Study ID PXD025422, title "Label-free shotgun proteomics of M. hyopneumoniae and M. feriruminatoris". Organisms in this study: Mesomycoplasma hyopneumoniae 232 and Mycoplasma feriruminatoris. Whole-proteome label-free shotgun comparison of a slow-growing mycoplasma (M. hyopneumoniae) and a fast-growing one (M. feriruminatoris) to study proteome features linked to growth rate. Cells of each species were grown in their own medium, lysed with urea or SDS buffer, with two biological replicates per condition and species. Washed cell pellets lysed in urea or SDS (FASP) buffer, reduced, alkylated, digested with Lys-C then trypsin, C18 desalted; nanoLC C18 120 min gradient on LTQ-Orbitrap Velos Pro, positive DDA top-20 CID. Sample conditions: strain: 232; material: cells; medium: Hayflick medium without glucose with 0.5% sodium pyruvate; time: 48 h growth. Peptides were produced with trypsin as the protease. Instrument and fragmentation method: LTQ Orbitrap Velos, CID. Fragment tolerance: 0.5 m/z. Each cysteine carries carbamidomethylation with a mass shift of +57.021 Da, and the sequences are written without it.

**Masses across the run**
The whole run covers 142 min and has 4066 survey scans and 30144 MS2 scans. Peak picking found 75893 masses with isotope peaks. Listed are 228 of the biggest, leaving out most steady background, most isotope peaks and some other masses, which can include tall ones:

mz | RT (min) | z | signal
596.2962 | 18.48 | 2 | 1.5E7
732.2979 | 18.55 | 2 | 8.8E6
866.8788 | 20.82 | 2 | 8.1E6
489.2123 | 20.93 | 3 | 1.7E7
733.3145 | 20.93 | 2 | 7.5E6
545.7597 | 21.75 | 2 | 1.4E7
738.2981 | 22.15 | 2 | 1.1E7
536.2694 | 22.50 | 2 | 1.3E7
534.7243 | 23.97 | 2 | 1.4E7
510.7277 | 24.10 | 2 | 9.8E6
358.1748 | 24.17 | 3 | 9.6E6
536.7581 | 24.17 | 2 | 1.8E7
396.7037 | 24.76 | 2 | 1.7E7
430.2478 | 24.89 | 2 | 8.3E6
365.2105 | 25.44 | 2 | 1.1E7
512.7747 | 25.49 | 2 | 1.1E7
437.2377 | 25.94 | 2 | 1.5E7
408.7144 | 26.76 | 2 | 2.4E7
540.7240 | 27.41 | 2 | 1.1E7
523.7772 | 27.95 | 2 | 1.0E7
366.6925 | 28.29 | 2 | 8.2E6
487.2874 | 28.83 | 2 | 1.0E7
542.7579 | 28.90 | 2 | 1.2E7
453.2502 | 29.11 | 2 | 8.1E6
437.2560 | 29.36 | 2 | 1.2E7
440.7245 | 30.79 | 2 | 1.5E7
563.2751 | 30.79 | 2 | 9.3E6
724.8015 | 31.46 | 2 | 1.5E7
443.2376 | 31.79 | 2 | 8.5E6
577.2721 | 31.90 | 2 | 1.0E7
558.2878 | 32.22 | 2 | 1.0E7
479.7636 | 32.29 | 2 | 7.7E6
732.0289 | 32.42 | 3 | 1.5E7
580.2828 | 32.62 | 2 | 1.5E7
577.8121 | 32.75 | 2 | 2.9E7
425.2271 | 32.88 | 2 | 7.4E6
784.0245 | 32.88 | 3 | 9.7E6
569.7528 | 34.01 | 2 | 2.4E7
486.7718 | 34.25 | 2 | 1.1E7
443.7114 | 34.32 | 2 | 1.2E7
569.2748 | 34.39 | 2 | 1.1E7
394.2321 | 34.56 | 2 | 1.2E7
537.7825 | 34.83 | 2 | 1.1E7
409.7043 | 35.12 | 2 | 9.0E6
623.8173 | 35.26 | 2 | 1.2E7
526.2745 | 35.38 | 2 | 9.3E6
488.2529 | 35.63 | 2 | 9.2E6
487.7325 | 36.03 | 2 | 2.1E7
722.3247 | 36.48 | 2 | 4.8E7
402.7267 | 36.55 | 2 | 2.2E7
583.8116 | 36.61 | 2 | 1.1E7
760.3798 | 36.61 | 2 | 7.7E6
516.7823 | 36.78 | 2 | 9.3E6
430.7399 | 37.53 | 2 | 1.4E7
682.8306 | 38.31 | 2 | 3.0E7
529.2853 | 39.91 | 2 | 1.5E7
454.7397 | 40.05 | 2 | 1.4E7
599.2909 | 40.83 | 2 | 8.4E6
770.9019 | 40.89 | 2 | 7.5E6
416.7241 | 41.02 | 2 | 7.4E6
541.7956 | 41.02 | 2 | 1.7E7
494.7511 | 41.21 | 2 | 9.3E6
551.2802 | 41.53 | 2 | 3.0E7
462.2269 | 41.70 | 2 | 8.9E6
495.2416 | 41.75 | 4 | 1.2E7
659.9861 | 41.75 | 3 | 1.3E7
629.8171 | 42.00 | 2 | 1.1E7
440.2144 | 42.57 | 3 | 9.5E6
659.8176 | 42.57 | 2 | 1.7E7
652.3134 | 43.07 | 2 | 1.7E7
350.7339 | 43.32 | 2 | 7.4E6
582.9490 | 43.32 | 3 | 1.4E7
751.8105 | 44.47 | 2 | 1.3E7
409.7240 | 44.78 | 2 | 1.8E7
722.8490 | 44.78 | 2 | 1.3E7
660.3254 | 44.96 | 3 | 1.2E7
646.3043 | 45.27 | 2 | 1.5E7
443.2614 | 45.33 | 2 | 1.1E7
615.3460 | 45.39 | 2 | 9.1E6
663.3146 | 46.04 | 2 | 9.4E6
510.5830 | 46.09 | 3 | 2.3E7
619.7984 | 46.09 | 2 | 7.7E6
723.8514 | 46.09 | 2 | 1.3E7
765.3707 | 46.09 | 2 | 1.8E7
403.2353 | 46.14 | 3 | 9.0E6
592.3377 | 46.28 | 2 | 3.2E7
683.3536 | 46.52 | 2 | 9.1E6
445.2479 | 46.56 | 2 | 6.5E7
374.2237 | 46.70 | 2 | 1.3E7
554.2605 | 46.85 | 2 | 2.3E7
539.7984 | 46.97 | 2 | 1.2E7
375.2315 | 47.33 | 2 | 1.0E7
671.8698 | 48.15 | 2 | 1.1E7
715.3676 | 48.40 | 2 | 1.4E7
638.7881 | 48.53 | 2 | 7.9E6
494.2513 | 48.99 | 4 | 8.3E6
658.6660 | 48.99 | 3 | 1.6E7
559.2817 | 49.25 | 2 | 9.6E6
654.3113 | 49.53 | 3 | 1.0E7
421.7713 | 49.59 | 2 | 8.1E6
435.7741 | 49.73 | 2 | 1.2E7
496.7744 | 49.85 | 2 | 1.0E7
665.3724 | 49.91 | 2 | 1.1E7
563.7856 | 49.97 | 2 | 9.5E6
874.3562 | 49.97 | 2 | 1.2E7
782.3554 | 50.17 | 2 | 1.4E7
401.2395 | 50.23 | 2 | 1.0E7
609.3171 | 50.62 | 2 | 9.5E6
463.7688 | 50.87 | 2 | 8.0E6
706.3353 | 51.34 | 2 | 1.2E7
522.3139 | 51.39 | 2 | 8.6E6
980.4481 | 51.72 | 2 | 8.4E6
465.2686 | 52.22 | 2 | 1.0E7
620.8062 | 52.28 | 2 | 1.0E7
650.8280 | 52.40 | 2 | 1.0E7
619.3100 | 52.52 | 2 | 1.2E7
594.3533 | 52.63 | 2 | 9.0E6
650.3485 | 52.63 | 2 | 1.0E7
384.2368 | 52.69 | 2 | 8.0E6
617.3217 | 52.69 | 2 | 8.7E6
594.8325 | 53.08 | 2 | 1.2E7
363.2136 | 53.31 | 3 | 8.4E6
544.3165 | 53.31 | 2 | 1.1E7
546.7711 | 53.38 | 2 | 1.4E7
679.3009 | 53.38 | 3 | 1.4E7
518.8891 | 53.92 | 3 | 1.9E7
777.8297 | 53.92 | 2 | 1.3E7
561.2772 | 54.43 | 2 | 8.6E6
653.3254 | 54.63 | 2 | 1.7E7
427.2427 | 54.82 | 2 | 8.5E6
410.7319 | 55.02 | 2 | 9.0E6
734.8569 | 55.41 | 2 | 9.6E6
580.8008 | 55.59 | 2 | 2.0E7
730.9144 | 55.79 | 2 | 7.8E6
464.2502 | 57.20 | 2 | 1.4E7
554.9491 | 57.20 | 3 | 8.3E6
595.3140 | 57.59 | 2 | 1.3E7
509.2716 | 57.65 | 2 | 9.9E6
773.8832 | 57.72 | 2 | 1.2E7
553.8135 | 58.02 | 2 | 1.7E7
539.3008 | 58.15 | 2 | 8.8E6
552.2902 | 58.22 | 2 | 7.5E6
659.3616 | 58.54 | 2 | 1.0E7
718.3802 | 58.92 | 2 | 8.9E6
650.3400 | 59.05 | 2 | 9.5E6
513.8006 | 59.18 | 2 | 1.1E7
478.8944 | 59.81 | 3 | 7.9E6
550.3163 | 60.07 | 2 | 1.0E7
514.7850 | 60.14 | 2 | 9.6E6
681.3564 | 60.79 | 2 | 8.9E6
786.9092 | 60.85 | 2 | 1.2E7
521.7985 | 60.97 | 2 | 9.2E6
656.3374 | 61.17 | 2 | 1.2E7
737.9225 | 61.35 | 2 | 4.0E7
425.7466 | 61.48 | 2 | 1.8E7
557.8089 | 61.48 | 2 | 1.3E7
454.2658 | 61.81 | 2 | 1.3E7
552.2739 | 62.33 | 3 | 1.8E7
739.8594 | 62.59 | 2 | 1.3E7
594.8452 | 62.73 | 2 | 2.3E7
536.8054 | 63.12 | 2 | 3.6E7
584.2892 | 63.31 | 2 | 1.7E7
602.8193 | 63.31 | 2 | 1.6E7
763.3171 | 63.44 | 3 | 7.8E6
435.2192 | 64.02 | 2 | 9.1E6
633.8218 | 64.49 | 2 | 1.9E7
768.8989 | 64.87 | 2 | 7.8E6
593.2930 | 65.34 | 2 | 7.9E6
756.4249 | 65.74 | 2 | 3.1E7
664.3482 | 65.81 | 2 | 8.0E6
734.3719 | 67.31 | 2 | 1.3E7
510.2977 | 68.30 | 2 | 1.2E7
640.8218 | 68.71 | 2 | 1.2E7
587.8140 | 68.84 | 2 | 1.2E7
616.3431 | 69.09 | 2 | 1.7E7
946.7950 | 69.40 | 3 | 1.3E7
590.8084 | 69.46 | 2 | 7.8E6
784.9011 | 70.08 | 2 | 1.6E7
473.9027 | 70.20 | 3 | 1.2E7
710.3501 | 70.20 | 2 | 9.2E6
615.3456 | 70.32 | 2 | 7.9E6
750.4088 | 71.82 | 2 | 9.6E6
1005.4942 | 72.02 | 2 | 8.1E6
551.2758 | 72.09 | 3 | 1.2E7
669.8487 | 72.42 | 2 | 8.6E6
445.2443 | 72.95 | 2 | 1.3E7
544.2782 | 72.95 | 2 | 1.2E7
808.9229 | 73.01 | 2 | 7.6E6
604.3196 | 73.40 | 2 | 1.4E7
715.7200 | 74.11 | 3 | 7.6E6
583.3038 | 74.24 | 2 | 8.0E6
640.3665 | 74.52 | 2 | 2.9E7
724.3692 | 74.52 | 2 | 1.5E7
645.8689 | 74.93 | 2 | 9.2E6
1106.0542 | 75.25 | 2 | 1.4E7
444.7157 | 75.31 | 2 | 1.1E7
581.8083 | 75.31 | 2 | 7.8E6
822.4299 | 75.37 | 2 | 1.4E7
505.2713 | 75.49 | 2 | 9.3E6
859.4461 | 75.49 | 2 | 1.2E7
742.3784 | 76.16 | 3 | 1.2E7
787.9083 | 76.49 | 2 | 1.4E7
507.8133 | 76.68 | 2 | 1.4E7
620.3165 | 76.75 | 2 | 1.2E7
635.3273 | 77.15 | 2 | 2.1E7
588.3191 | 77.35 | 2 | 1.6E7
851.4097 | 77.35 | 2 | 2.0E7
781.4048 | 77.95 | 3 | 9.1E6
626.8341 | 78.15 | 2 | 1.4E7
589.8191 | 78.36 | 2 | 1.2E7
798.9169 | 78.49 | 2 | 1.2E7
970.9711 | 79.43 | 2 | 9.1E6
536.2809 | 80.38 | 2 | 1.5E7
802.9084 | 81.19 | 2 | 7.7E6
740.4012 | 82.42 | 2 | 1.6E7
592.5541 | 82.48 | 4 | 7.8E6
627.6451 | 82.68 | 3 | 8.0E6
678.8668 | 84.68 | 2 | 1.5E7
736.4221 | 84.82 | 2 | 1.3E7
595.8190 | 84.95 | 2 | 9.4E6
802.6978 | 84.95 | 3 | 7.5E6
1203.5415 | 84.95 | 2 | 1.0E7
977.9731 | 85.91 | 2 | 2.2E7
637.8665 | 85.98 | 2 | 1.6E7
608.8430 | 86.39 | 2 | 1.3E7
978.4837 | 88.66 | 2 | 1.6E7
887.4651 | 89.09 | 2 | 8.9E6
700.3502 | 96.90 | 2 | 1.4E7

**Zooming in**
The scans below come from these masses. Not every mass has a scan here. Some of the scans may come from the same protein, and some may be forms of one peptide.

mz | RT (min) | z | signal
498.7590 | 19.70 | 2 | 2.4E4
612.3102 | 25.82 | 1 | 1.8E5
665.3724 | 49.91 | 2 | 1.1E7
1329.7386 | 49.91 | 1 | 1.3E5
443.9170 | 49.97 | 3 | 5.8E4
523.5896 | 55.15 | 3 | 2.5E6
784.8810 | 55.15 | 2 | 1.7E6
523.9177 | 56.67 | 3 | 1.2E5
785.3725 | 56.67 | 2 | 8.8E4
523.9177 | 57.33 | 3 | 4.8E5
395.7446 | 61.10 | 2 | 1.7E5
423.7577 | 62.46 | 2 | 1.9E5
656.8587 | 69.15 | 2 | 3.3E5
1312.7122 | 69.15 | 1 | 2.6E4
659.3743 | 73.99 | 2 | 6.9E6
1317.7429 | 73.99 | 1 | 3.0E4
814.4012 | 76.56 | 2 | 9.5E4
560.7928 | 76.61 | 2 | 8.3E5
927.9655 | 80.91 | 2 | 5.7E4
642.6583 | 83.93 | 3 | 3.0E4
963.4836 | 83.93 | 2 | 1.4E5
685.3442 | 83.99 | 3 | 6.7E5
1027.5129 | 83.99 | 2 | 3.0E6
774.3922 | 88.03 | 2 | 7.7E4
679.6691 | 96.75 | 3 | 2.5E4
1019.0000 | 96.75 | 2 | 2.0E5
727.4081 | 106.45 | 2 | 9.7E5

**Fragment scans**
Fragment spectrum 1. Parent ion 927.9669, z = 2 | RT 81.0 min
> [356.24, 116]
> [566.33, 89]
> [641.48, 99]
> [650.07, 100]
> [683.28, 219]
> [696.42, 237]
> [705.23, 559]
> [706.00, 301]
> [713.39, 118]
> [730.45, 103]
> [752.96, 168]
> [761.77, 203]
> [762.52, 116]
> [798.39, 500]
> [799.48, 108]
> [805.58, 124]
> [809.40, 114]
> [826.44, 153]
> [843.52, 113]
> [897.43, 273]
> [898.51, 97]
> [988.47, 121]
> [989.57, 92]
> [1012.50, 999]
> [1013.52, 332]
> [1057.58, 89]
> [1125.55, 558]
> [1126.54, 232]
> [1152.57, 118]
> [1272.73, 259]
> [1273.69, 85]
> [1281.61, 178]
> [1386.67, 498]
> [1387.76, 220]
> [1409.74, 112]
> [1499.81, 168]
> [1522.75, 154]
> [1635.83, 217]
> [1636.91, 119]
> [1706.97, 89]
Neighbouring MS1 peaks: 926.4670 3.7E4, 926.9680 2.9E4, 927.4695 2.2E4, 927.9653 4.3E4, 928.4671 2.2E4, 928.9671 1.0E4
Best match: LNQINFIDVDSYGQTK
Confidence in the match: high, 99%
From: Thioredoxin reductase (trxB, Q601C1, Mesomycoplasma hyopneumoniae)
Annotated peaks:
1012.50  y9
1125.55  y10
798.39  y7
1386.67  y12
1013.52  y9 13C
897.43  y8
1272.73  y11
1126.54  y10 13C
1387.76  y12 13C
683.28  y6
1499.81  y13
826.44  b7-NH3
805.58  y14-H2O^2
713.39  b6-NH3
356.24  b3
843.52  b7
799.48  y7 13C
730.45  b6
898.51  y8 13C
566.33  b5-NH3
1057.58  b9
1273.69  y11 13C

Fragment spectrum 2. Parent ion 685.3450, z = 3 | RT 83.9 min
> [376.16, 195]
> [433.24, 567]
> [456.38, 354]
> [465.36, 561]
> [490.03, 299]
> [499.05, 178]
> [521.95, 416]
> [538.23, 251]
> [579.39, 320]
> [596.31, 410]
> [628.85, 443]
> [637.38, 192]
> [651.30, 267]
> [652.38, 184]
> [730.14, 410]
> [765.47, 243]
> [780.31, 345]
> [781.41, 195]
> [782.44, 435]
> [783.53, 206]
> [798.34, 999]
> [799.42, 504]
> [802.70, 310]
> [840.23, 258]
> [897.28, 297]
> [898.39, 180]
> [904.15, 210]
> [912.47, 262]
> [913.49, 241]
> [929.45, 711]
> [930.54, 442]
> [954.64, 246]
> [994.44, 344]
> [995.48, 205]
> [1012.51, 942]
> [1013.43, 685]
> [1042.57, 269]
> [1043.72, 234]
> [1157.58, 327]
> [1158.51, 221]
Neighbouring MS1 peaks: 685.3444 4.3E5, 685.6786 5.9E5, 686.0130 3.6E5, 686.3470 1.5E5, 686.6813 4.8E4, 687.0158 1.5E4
Against scan 1, this peptide measures about 199.09 Da heavier. Shared peaks include scan 1's y7, y8 and y9. Shifted by that mass: that scan's b6 to 929.45 (b8 here), b7 to 1042.57 (b9 here).
Best match: QALNQINFIDVDSYGQTK
Confidence in the match: fairly high, 90%
From: Thioredoxin reductase (trxB, Q601C1, Mesomycoplasma hyopneumoniae)
Annotated peaks:
798.34  y7
1012.51  y9
929.45  b8
1013.43  y9 13C
433.24  y4
799.42  y7 13C
628.85  b11^2
930.54  b8 13C
782.44  b7
521.95  b9^2
596.31  y5
730.14  b13^2
1157.58  b10
579.39  b10^2
897.28  y8
1042.57  b9
651.30  b6-NH3
912.47  b8-NH3
840.23  b15^2
538.23  b5-NH3
954.64  b17^2 or y17-H2O^2
765.47  b7-NH3
1158.51  b10 13C
904.15  b16^2
783.53  b7 13C
376.16  y3
898.39  y8 13C

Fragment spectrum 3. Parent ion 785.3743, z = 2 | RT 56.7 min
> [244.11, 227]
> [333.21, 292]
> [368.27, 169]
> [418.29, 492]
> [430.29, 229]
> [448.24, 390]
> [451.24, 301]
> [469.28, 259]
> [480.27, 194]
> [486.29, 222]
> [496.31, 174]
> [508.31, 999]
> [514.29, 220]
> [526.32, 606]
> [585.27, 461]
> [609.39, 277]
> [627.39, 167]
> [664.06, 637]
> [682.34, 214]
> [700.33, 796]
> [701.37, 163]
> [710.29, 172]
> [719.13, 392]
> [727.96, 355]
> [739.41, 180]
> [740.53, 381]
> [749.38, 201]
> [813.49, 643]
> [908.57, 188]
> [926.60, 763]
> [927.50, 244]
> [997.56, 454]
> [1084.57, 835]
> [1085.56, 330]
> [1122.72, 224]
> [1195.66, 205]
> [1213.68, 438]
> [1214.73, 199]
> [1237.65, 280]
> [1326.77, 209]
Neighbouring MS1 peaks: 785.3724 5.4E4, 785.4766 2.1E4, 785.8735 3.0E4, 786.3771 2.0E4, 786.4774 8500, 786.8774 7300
Best match: DQLESALIDHN[Deamidated]GEK
Confidence in the match: high, 99%
From: Thioredoxin reductase (trxB, Q601C1, Mesomycoplasma hyopneumoniae)
Annotated peaks:
1084.57  y10
700.33  y6
926.60  y8
813.49  y7
664.06  y12^2
585.27  y5
997.56  y9
1213.68  y11
448.24  y4
727.96  y13^2
1085.56  y10 13C
333.21  y3
1237.65  b11
469.28  b4-NH3
927.50  y8 13C
430.29  y4-H2O
244.11  b2
1122.72  b10
486.29  b4
682.34  y6-H2O
1326.77  y12
1195.66  y11-H2O
1214.73  y11 13C
908.57  y8-H2O
739.41  b7-H2O
627.39  b6-NH3
701.37  y6 13C

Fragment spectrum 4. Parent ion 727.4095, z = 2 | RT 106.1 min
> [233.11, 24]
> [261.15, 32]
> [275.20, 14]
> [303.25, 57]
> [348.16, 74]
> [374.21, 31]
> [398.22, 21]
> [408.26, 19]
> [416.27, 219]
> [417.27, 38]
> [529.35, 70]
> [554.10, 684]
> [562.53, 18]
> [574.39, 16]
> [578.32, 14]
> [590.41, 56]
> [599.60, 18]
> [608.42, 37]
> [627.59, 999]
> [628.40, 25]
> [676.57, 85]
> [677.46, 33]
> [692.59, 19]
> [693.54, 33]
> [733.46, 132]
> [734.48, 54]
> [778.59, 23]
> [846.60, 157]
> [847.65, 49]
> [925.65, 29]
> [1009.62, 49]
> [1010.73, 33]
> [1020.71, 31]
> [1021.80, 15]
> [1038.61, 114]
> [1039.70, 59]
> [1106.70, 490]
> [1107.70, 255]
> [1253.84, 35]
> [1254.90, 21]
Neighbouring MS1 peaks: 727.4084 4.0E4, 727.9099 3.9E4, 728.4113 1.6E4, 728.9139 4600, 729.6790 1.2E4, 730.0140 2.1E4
Best match: SLFPYIGFLPATK
Confidence in the match: high, 99%
From: Thioredoxin reductase (trxB, Q601C1, Mesomycoplasma hyopneumoniae)
Annotated peaks:
627.59  y11^2
554.10  y10^2
1106.70  y10
1107.70  y10 13C
416.27  y4
846.60  y8
733.46  y7
1038.61  b9
676.57  y6
348.16  b3
529.35  y5
1039.70  b9 13C
590.41  b5-H2O
734.48  y7 13C
1009.62  y9
847.65  y8 13C
608.42  b5
1253.84  y11
1010.73  y9 13C
693.54  a6
677.46  y6 13C
1020.71  b9-H2O
925.65  b8
778.59  b7
398.22  y4-H2O
1254.90  y11 13C
1021.80  b9-H2O 13C

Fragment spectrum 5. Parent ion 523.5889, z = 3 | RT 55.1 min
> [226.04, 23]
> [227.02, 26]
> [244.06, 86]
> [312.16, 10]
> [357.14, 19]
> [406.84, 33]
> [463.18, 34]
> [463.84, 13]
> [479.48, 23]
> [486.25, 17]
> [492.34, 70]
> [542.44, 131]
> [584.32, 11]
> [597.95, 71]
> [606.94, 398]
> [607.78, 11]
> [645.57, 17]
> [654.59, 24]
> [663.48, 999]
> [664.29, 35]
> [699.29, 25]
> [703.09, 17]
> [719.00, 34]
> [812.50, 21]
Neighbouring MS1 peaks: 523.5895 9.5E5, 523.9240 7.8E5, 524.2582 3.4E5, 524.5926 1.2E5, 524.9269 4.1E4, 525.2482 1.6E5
Best match: DQLESALIDHNGEK
Confidence in the match: high, 99%
From: Thioredoxin reductase (trxB, Q601C1, Mesomycoplasma hyopneumoniae)
Annotated peaks:
663.48  y12^2
606.94  y11^2
542.44  y10^2
244.06  b2
597.95  y11-H2O^2
463.18  y8^2
406.84  y7^2
227.02  b2-NH3
699.29  y6
226.04  b2-H2O
812.50  y7
357.14  b3
486.25  b4
584.32  y5

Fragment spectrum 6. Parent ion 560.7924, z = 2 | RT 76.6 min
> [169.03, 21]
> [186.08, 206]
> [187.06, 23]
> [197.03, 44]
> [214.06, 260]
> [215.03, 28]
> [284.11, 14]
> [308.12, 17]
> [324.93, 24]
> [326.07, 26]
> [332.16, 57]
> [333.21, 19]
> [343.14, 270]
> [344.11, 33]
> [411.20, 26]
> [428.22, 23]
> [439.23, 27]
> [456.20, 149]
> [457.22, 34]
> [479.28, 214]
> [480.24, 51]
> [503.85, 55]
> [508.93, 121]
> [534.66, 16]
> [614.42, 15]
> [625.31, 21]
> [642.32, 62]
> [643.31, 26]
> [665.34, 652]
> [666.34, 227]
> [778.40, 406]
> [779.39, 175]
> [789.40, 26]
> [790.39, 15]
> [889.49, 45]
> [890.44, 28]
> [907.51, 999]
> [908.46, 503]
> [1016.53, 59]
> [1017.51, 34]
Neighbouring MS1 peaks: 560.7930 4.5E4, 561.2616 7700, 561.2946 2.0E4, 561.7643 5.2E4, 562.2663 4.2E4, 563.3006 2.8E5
Best match: NVEIWFNAK
Confidence in the match: high, 99%
From: Thioredoxin reductase (trxB, Q601C1, Mesomycoplasma hyopneumoniae)
Annotated peaks:
907.51  y7
665.34  y5
908.46  y7 13C
778.40  y6
343.14  b3
214.06  b2
666.34  y5 13C
479.28  y4
186.08  a2
779.39  y6 13C
456.20  b4
642.32  b5
332.16  y3
503.85  y8^2
480.24  y4 13C
889.49  y7-H2O
197.03  b2-NH3
457.22  b4 13C
439.23  b4-NH3
643.31  b5 13C
789.40  b6
326.07  b3-NH3
428.22  a4
625.31  b5-NH3
790.39  b6 13C

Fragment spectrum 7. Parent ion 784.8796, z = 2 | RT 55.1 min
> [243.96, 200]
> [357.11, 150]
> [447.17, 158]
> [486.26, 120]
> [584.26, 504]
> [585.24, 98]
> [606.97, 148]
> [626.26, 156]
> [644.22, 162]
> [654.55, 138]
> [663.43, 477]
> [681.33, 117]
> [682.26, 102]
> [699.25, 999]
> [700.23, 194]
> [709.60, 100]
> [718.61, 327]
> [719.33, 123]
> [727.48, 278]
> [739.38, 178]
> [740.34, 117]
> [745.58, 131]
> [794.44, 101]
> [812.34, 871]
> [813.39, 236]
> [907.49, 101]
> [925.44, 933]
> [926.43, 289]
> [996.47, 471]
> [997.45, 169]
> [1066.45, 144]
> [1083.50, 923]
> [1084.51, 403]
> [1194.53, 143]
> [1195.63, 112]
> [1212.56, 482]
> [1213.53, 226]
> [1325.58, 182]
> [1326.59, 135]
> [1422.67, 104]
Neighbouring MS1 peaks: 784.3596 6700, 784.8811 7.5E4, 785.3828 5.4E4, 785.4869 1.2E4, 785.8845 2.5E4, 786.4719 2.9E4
Same neutral mass as scan 5, at another charge and at about the same time. The peaks in common include that scan's b2, b3, b4, y5, y6, y7, y11^2 and y12^2.
Best match: DQLESALIDHNGEK
Confidence in the match: high, 99%
From: Thioredoxin reductase (trxB, Q601C1, Mesomycoplasma hyopneumoniae)
Annotated peaks:
699.25  y6
925.44  y8
1083.50  y10
812.34  y7
584.26  y5
1212.56  y11
663.43  y12^2
996.47  y9
1084.51  y10 13C
926.43  y8 13C
727.48  y13^2
813.39  y7 13C
1213.53  y11 13C
243.96  b2
700.23  y6 13C
1325.58  y12
739.38  b7-H2O
997.45  y9 13C
644.22  b6
447.17  y4
626.26  b6-H2O
357.11  b3
606.97  y11^2
1066.45  y10-NH3
1194.53  y11-H2O
1326.59  y12 13C
486.26  b4
681.33  y6-H2O
1195.63  y11-H2O 13C
1422.67  b13
907.49  y8-H2O
585.24  y5 13C

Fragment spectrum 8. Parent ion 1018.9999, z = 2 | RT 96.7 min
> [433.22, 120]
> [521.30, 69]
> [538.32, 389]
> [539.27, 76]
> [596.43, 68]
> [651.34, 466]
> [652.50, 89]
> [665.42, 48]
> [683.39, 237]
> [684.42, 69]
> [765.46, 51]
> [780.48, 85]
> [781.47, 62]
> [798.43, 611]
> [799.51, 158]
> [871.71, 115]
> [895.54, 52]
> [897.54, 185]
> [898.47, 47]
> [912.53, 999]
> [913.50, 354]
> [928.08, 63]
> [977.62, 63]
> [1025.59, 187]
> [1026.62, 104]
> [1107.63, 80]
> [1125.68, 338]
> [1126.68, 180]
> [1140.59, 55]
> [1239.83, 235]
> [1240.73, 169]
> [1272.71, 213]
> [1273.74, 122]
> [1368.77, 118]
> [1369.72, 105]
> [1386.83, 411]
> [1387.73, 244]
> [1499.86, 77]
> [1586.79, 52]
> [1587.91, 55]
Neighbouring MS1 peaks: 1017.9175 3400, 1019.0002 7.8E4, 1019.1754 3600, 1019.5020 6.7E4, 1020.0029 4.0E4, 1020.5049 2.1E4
Relative to scan 2, the neutral mass is about 17.03 Da lighter. Recurring here: scan 2's y4, y5, y7 and y8. Moved by the same mass: scan 2's b7 to 765.46, b8 to 912.53, b9 to 1025.59, b10 to 1140.59.
Best match: [Gln->pyro-Glu]-QALNQINFIDVDSYGQTK
Confidence in the match: high, 99%
From: Thioredoxin reductase (trxB, Q601C1, Mesomycoplasma hyopneumoniae)
Annotated peaks:
912.53  b8
798.43  y7
651.34  b6
1386.83  y12
538.32  b5
913.50  b8 13C
1125.68  y10
1387.73  y12 13C
683.39  y6
1239.83  b11
1272.71  y11
1025.59  b9
897.54  y8
1126.68  y10 13C
1240.73  b11 13C
799.51  y7 13C
1273.74  y11 13C
433.22  y4
1368.77  y12-H2O
871.71  y15^2
1026.62  b9 13C
652.50  b6 13C
780.48  y7-H2O
1107.63  y10-H2O
1499.86  y13
539.27  b5 13C
521.30  b5-NH3
684.42  y6 13C
596.43  y5
928.08  y16^2
1140.59  b10
1586.79  b14-H2O
895.54  b8-NH3
765.46  b7
665.42  y6-H2O
898.47  y8 13C

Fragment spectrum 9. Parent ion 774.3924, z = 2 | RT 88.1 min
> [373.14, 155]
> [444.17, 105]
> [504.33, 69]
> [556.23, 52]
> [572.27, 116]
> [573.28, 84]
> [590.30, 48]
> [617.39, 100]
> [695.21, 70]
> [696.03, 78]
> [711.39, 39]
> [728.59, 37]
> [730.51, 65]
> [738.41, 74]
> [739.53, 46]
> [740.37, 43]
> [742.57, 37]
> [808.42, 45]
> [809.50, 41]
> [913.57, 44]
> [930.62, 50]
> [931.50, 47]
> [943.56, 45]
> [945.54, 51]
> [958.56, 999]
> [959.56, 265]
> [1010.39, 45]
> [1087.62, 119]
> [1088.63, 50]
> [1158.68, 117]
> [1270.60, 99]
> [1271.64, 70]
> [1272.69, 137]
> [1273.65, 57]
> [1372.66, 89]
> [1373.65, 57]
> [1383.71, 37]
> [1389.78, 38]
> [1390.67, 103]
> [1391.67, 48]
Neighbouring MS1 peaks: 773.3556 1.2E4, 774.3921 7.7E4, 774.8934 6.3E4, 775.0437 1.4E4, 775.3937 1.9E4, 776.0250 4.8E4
Best match: QFNAEPMLIEDLK
Confidence in the match: high, 99%
From: Thioredoxin reductase (trxB, Q601C1, Mesomycoplasma hyopneumoniae)
Annotated peaks:
958.56  y8
959.56  y8 13C
373.14  b3-NH3
1272.69  y11
1087.62  y9
1158.68  y10
572.27  b5-H2O
444.17  b4-NH3
617.39  y5
1270.60  b11-H2O
504.33  y4
730.51  y6
1273.65  y11 13C
1088.63  y9 13C
590.30  b5
931.50  b8
913.57  b8-H2O
1383.71  b12-H2O

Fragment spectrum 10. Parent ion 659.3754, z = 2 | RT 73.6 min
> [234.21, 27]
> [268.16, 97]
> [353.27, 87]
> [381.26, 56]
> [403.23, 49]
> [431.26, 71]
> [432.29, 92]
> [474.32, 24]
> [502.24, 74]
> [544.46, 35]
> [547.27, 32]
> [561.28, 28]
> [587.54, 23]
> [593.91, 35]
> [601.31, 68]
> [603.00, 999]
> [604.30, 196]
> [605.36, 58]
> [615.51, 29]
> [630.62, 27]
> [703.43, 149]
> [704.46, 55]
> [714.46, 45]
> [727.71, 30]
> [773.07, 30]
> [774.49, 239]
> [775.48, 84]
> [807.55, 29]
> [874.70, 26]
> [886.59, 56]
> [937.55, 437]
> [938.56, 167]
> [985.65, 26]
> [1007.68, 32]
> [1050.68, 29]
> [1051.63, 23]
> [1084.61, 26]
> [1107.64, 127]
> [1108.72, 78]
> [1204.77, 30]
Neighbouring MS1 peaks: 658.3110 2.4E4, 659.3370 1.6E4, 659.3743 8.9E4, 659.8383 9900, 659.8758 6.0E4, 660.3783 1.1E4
Best match: IPGIYAVGDVVSK
Confidence in the match: high, 99%
From: Thioredoxin reductase (trxB, Q601C1, Mesomycoplasma hyopneumoniae)
Annotated peaks:
603.00  y12^2
937.55  y9
774.49  y8
604.30  y6
938.56  y9 13C
703.43  y7
1107.64  y11
268.16  b3
432.29  y4
353.27  a4
775.48  y8 13C
1108.72  y11 13C
605.36  y6 13C
886.59  b9
381.26  b4
704.46  y7 13C
714.46  b7
544.46  b5
547.27  y5
1204.77  y12
1050.68  y10
615.51  b6
234.21  y2
1084.61  b11
985.65  b10
1051.63  y10 13C

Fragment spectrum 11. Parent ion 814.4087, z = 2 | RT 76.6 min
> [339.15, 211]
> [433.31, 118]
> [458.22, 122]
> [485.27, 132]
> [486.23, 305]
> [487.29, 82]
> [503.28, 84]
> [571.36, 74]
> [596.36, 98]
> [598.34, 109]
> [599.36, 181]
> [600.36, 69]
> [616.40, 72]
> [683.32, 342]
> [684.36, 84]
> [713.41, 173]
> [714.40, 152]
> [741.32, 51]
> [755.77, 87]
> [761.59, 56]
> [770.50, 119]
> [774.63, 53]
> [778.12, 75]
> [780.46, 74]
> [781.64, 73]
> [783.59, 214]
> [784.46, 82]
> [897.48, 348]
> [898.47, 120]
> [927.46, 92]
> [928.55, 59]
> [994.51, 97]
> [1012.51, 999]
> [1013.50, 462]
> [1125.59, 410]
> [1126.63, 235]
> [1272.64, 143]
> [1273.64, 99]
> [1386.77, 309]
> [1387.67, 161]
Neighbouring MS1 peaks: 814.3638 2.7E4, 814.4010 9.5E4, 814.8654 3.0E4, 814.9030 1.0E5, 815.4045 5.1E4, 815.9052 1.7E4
Against scan 1, the neutral mass is about 227.12 Da lighter. The peaks in common include that scan's y6, y8, y9, y10, y11 and y12. Moved by the same mass: that scan's b6 to 503.28 (b4 here), b7 to 616.40 (b5 here).
Best match: QINFIDVDSYGQTK
Confidence in the match: fairly high, 90%
From: Thioredoxin reductase (trxB, Q601C1, Mesomycoplasma hyopneumoniae)
Annotated peaks:
1012.51  y9
1013.50  y9 13C
1125.59  y10
897.48  y8
683.32  y6
1386.77  y12
486.23  b4-NH3
1126.63  y10 13C
339.15  b3-NH3
599.36  b5-NH3
713.41  b6-H2O
1387.67  y12 13C
1272.64  y11
485.27  b4-H2O
898.47  y8 13C
433.31  y4
598.34  b5-H2O
1273.64  y11 13C
596.36  y5
994.51  y9-H2O
927.46  b8-H2O
503.28  b4
684.36  y6 13C
487.29  b4-NH3 13C
780.46  y7-H2O
616.40  b5
600.36  b5-NH3 13C

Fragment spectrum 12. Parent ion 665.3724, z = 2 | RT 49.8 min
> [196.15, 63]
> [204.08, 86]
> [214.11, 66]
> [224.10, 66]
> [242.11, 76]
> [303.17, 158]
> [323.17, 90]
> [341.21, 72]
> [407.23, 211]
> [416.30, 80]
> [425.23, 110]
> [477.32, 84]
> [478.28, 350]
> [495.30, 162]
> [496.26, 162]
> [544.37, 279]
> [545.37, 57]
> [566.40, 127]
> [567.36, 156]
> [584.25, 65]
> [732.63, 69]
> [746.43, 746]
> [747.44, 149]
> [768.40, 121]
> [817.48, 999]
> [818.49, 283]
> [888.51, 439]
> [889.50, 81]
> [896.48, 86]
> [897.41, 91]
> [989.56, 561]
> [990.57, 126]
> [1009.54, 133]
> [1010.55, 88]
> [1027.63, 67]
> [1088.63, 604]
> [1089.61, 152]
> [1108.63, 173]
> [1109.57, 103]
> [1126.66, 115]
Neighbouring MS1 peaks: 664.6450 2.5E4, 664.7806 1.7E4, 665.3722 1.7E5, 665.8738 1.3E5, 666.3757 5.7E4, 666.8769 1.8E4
Best match: QIVTAASDGAIVGK
Confidence in the match: high, 99%
From: Thioredoxin reductase (trxB, Q601C1, Mesomycoplasma hyopneumoniae)
Annotated peaks:
817.48  y9
746.43  y8
1088.63  y12
989.56  y11
888.51  y10
818.49  y9 13C
544.37  y6
1108.63  b12-H2O
495.30  b5-H2O
303.17  y3
567.36  b6-NH3
1089.61  y12 13C
747.44  y8 13C
1009.54  b11-H2O
566.40  b6-H2O
990.57  y11 13C
768.40  b8-H2O
1126.66  b12
425.23  b4-NH3
897.41  b10-NH3
323.17  b3-H2O
896.48  b10-H2O
204.08  y2
889.50  y10 13C
416.30  y4
242.11  b2
341.21  b3
1027.63  b11
214.11  a2
224.10  b2-H2O
584.25  b6
545.37  y6 13C

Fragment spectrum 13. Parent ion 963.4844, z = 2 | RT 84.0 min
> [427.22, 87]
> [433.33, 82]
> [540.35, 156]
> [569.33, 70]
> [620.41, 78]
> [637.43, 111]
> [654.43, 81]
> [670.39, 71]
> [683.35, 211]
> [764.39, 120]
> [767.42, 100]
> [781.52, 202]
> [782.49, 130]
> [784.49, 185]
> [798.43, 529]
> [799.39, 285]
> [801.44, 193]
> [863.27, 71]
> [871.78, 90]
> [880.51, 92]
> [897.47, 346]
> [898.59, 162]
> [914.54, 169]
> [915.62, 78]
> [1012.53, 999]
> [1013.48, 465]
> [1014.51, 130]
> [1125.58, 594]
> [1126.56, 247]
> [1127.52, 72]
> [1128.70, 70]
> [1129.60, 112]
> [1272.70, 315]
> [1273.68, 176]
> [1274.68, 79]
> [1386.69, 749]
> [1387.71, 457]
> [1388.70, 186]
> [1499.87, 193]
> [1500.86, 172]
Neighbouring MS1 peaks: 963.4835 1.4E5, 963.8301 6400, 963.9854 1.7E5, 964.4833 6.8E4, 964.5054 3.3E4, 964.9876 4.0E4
Compared with scan 1, the neutral mass is about 71.04 Da heavier. The peaks in common include scan 1's y6, y7, y8, y9, y10, y11, y12 and y13. Moved by the same mass: that scan's b3 to 427.22 (b4 here), b6 to 801.44 (b7 here), b7 to 914.54 (b8 here).
Best match: ALNQINFIDVDSYGQTK
Confidence in the match: high, 99%
From: Thioredoxin reductase (trxB, Q601C1, Mesomycoplasma hyopneumoniae)
Annotated peaks:
1012.53  y9
1386.69  y12
1125.58  y10
798.43  y7
1013.48  y9 13C
1387.71  y12 13C
897.47  y8
1272.70  y11
799.39  y7 13C
1126.56  y10 13C
683.35  y6
801.44  b7
1499.87  y13
784.49  b7-NH3
1273.68  y11 13C
1500.86  y13 13C
914.54  b8
898.59  y8 13C
540.35  b5
637.43  b6-NH3
880.51  y8-NH3
871.78  y15^2
427.22  b4
433.33  y4
654.43  b6
915.62  b8 13C

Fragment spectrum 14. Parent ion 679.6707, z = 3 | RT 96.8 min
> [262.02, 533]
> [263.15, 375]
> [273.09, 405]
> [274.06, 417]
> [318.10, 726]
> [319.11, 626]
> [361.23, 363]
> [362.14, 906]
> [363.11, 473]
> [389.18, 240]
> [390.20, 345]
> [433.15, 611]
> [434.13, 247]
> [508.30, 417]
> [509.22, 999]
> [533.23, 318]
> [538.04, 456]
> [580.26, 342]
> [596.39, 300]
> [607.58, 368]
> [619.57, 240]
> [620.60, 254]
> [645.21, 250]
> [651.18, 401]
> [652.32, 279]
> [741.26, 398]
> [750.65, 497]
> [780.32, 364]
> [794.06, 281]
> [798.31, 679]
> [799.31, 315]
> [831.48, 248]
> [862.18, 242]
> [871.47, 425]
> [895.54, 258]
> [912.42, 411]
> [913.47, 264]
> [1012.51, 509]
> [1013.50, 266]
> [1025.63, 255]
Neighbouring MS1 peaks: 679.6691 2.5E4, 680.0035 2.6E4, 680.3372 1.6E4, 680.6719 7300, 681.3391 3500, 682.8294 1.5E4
The same neutral mass as scan 8, in a different charge state and at about the same time. Shared peaks include that scan's b5, b6, b8, b9, y4, y5, y7 and y15^2.
Best match: [Gln->pyro-Glu]-QALNQINFIDVDSYGQTK
Confidence in the match: fairly high, 90%
From: Thioredoxin reductase (trxB, Q601C1, Mesomycoplasma hyopneumoniae)
Annotated peaks:
798.31  y7
433.15  y4
1012.51  y9
750.65  y13^2
538.04  b5
871.47  y15^2
912.42  b8
651.18  b6
799.31  y7 13C
596.39  y5
794.06  b14-H2O^2
1013.50  y9 13C
913.47  b8 13C
895.54  b16^2
1025.63  b9
620.60  b11^2
831.48  b15^2
434.13  y4 13C

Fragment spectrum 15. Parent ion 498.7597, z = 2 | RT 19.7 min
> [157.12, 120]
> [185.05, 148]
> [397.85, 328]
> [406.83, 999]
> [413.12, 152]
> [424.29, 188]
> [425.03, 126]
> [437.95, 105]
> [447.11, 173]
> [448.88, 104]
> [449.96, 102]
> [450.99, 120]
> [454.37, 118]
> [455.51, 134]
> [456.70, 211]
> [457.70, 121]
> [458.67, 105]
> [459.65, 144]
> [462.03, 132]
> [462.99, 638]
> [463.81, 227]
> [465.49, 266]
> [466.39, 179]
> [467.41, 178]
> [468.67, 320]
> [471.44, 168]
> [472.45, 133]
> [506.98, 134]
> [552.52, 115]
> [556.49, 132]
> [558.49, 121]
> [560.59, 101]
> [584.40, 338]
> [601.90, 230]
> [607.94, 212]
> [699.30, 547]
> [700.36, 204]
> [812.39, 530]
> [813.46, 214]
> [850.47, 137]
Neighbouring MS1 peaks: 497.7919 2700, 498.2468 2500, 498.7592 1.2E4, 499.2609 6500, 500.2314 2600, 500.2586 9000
Compared with scan 7, the neutral mass is about 572.24 Da lighter. Recurring here: that scan's y4, y5, y6 and y7. Shifted by that mass: that scan's b13 to 850.47 (b8 here).
Best match: ALIDHNGEK
Confidence in the match: high, 99%
From: Thioredoxin reductase (trxB, Q601C1, Mesomycoplasma hyopneumoniae)
Annotated peaks:
406.83  y7^2
462.99  y8^2
699.30  y6
812.39  y7
584.40  y5
397.85  y7-H2O^2
813.46  y7 13C
700.36  y6 13C
447.11  y4
413.12  b4
185.05  b2
850.47  b8
157.12  a2

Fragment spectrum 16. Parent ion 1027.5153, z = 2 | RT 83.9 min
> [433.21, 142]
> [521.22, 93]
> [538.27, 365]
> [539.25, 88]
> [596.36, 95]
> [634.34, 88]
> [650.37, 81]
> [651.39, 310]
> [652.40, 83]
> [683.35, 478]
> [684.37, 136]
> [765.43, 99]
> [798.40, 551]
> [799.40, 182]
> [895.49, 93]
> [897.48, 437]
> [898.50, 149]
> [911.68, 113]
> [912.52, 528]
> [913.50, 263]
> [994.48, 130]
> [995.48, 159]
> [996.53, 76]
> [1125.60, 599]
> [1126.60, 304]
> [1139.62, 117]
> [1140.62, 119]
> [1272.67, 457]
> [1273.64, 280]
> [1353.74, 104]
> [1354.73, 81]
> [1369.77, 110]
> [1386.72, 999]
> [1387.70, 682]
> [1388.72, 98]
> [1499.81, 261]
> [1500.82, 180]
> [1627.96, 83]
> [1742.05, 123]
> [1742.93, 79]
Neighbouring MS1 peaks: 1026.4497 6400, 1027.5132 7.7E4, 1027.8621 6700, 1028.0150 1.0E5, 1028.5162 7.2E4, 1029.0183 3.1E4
Same neutral mass as scan 2, in a different charge state and at about the same time. Recurring here: scan 2's y4, y5, y7 and y8.
Best match: QALNQINFIDVDSYGQTK
Confidence in the match: high, 99%
From: Thioredoxin reductase (trxB, Q601C1, Mesomycoplasma hyopneumoniae)
Annotated peaks:
1386.72  y12
1387.70  y12 13C
1125.60  y10
798.40  y7
912.52  b8-NH3
683.35  y6
1272.67  y11
897.48  y8
538.27  b5-NH3
651.39  b6-NH3
1126.60  y10 13C
1273.64  y11 13C
913.50  b8-NH3 13C
1499.81  y13
799.40  y7 13C
1500.82  y13 13C
995.48  y9-NH3
898.50  y8 13C
433.21  y4
684.37  y6 13C
994.48  y9-H2O
1742.05  y15
1140.62  b10-NH3
1139.62  b10-H2O
1369.77  y12-NH3
1353.74  b12-H2O
765.43  b7-NH3
596.36  y5
539.25  b5-NH3 13C
652.40  b6-NH3 13C
1627.96  y14
650.37  b6-H2O
1742.93  y15 13C
996.53  y9-NH3 13C

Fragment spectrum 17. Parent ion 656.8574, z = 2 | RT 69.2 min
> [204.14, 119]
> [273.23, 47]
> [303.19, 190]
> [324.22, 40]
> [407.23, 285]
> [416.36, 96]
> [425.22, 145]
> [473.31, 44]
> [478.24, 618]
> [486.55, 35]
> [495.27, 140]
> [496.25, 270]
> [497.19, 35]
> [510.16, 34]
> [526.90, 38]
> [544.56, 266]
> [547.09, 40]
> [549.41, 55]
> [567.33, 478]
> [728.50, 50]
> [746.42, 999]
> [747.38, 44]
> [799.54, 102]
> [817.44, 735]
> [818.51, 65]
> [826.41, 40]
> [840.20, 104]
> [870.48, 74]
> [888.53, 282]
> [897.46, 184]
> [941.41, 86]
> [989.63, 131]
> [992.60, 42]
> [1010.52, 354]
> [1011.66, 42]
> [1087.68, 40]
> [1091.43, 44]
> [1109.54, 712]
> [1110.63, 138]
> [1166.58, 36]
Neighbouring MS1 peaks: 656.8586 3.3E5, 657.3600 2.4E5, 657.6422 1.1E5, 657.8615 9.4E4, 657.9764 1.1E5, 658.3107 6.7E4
Against scan 12, this peptide measures about 17.03 Da lighter. Recurring here: that scan's y2, y3, y4, y8, y9, y10 and y11. Shifted by that mass: that scan's b3 to 324.22, b6 to 567.33, b11 to 1010.52, b12 to 1109.54.
Best match: [Gln->pyro-Glu]-QIVTAASDGAIVGK
Confidence in the match: high, 99%
From: Thioredoxin reductase (trxB, Q601C1, Mesomycoplasma hyopneumoniae)
Annotated peaks:
746.42  y8
817.44  y9
1109.54  b12
478.24  b5-H2O
567.33  b6
1010.52  b11
407.23  b4-H2O
888.53  y10
496.25  b5
303.19  y3
897.46  b10
425.22  b4
495.27  y11^2
1110.63  b12 13C
989.63  y11
204.14  y2
416.36  y4
870.48  y10-H2O
818.51  y9 13C
549.41  b6-H2O
728.50  y8-H2O
747.38  y8 13C
1011.66  b11 13C
992.60  b11-H2O
826.41  b9
324.22  b3
1166.58  b13
497.19  b5 13C

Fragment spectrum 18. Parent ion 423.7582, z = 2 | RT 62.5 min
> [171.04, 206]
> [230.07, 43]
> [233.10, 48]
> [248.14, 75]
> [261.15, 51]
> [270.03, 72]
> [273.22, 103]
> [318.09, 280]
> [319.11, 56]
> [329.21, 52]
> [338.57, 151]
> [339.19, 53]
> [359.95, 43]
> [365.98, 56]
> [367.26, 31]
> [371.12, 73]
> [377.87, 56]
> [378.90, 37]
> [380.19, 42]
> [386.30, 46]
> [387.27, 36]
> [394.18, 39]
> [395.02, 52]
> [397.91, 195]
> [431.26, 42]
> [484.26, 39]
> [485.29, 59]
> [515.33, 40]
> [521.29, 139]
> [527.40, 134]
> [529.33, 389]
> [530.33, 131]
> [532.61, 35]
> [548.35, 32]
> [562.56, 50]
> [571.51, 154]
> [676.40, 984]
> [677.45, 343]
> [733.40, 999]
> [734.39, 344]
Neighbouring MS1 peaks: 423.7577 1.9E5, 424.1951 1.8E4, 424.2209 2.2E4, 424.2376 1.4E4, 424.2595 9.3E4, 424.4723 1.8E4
Relative to scan 4, this peptide measures about 607.30 Da lighter. Shared peaks include scan 4's y5, y6 and y7. Moved by the same mass: that scan's b7 to 171.04 (b2 here), b8 to 318.09 (b3 here), b9 to 431.26 (b4 here).
Best match: IGFLPATK
Confidence in the match: high, 99%
From: Thioredoxin reductase (trxB, Q601C1, Mesomycoplasma hyopneumoniae)
Annotated peaks:
733.40  y7
676.40  y6
529.33  y5
734.39  y7 13C
677.45  y6 13C
318.09  b3
171.04  b2
338.57  y6^2
530.33  y5 13C
248.14  y2
230.07  y2-H2O
431.26  b4
367.26  y7^2

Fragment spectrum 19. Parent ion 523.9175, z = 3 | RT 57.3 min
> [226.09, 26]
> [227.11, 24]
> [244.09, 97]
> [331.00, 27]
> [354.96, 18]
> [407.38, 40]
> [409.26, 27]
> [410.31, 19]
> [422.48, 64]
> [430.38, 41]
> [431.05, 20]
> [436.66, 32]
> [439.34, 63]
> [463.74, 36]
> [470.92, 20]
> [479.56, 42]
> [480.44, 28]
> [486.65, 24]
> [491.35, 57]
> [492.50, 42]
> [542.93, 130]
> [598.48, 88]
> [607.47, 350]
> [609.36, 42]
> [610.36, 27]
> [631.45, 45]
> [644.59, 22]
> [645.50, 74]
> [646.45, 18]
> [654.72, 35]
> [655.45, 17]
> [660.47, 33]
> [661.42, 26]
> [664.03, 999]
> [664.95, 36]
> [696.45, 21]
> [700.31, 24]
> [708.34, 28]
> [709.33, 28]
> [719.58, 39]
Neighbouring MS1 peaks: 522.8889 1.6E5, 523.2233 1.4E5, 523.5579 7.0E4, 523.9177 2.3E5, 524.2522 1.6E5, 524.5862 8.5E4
Same neutral mass as scan 3, at another charge. Shared peaks include that scan's b2, y6 and y12^2.
Best match: DQLESALIDHN[Deamidated]GEK
Confidence in the match: medium, 80%
Close rivals: other, very low, 20%
From: Thioredoxin reductase (trxB, Q601C1, Mesomycoplasma hyopneumoniae), if the peptide is right
Annotated peaks:
664.03  y12^2
607.47  y11^2
542.93  y10^2
244.09  b2
598.48  y11-H2O^2
407.38  y7^2
463.74  y8^2
226.09  b2-H2O
700.31  y6

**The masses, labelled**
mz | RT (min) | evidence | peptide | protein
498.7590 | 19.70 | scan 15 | ALIDHNGEK | trxB
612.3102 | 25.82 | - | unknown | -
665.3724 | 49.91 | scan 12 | QIVTAASDGAIVGK | trxB
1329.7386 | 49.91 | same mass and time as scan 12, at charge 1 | QIVTAASDGAIVGK | trxB
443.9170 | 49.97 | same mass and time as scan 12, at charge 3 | QIVTAASDGAIVGK | trxB
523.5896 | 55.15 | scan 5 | DQLESALIDHNGEK | trxB
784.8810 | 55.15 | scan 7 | DQLESALIDHNGEK | trxB
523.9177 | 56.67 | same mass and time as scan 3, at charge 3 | DQLESALIDHN[Deamidated]GEK | trxB
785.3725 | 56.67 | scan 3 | DQLESALIDHN[Deamidated]GEK | trxB
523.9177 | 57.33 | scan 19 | DQLESALIDHN[Deamidated]GEK (uncertain) | trxB, if the peptide is right
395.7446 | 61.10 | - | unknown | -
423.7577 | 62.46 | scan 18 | IGFLPATK | trxB
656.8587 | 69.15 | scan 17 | [Gln->pyro-Glu]-QIVTAASDGAIVGK | trxB
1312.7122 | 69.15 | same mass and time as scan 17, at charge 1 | [Gln->pyro-Glu]-QIVTAASDGAIVGK | trxB
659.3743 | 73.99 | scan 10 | IPGIYAVGDVVSK | trxB
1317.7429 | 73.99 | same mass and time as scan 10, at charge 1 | IPGIYAVGDVVSK | trxB
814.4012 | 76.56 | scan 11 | QINFIDVDSYGQTK | trxB
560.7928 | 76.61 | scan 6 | NVEIWFNAK | trxB
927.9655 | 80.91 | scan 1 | LNQINFIDVDSYGQTK | trxB
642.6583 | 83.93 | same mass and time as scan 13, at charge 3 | ALNQINFIDVDSYGQTK | trxB
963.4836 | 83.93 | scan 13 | ALNQINFIDVDSYGQTK | trxB
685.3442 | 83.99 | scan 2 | QALNQINFIDVDSYGQTK | trxB
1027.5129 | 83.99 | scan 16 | QALNQINFIDVDSYGQTK | trxB
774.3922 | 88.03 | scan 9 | QFNAEPMLIEDLK | trxB
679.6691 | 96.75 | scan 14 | [Gln->pyro-Glu]-QALNQINFIDVDSYGQTK | trxB
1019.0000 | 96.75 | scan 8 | [Gln->pyro-Glu]-QALNQINFIDVDSYGQTK | trxB
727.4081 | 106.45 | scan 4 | SLFPYIGFLPATK | trxB

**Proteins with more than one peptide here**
- Scans 1, 2, 3, 4, 5, 6, 7, 8, 9, 10, 11, 12, 13, 14, 15, 16, 17 and 18: 12 peptides of Thioredoxin reductase (trxB, Q601C1, Mesomycoplasma hyopneumoniae). These scans cover residues 179-191, 195-203, 211-224, 231-243, 251-281 and 285-298 of its 305 residues. Scan 19 may belong here too.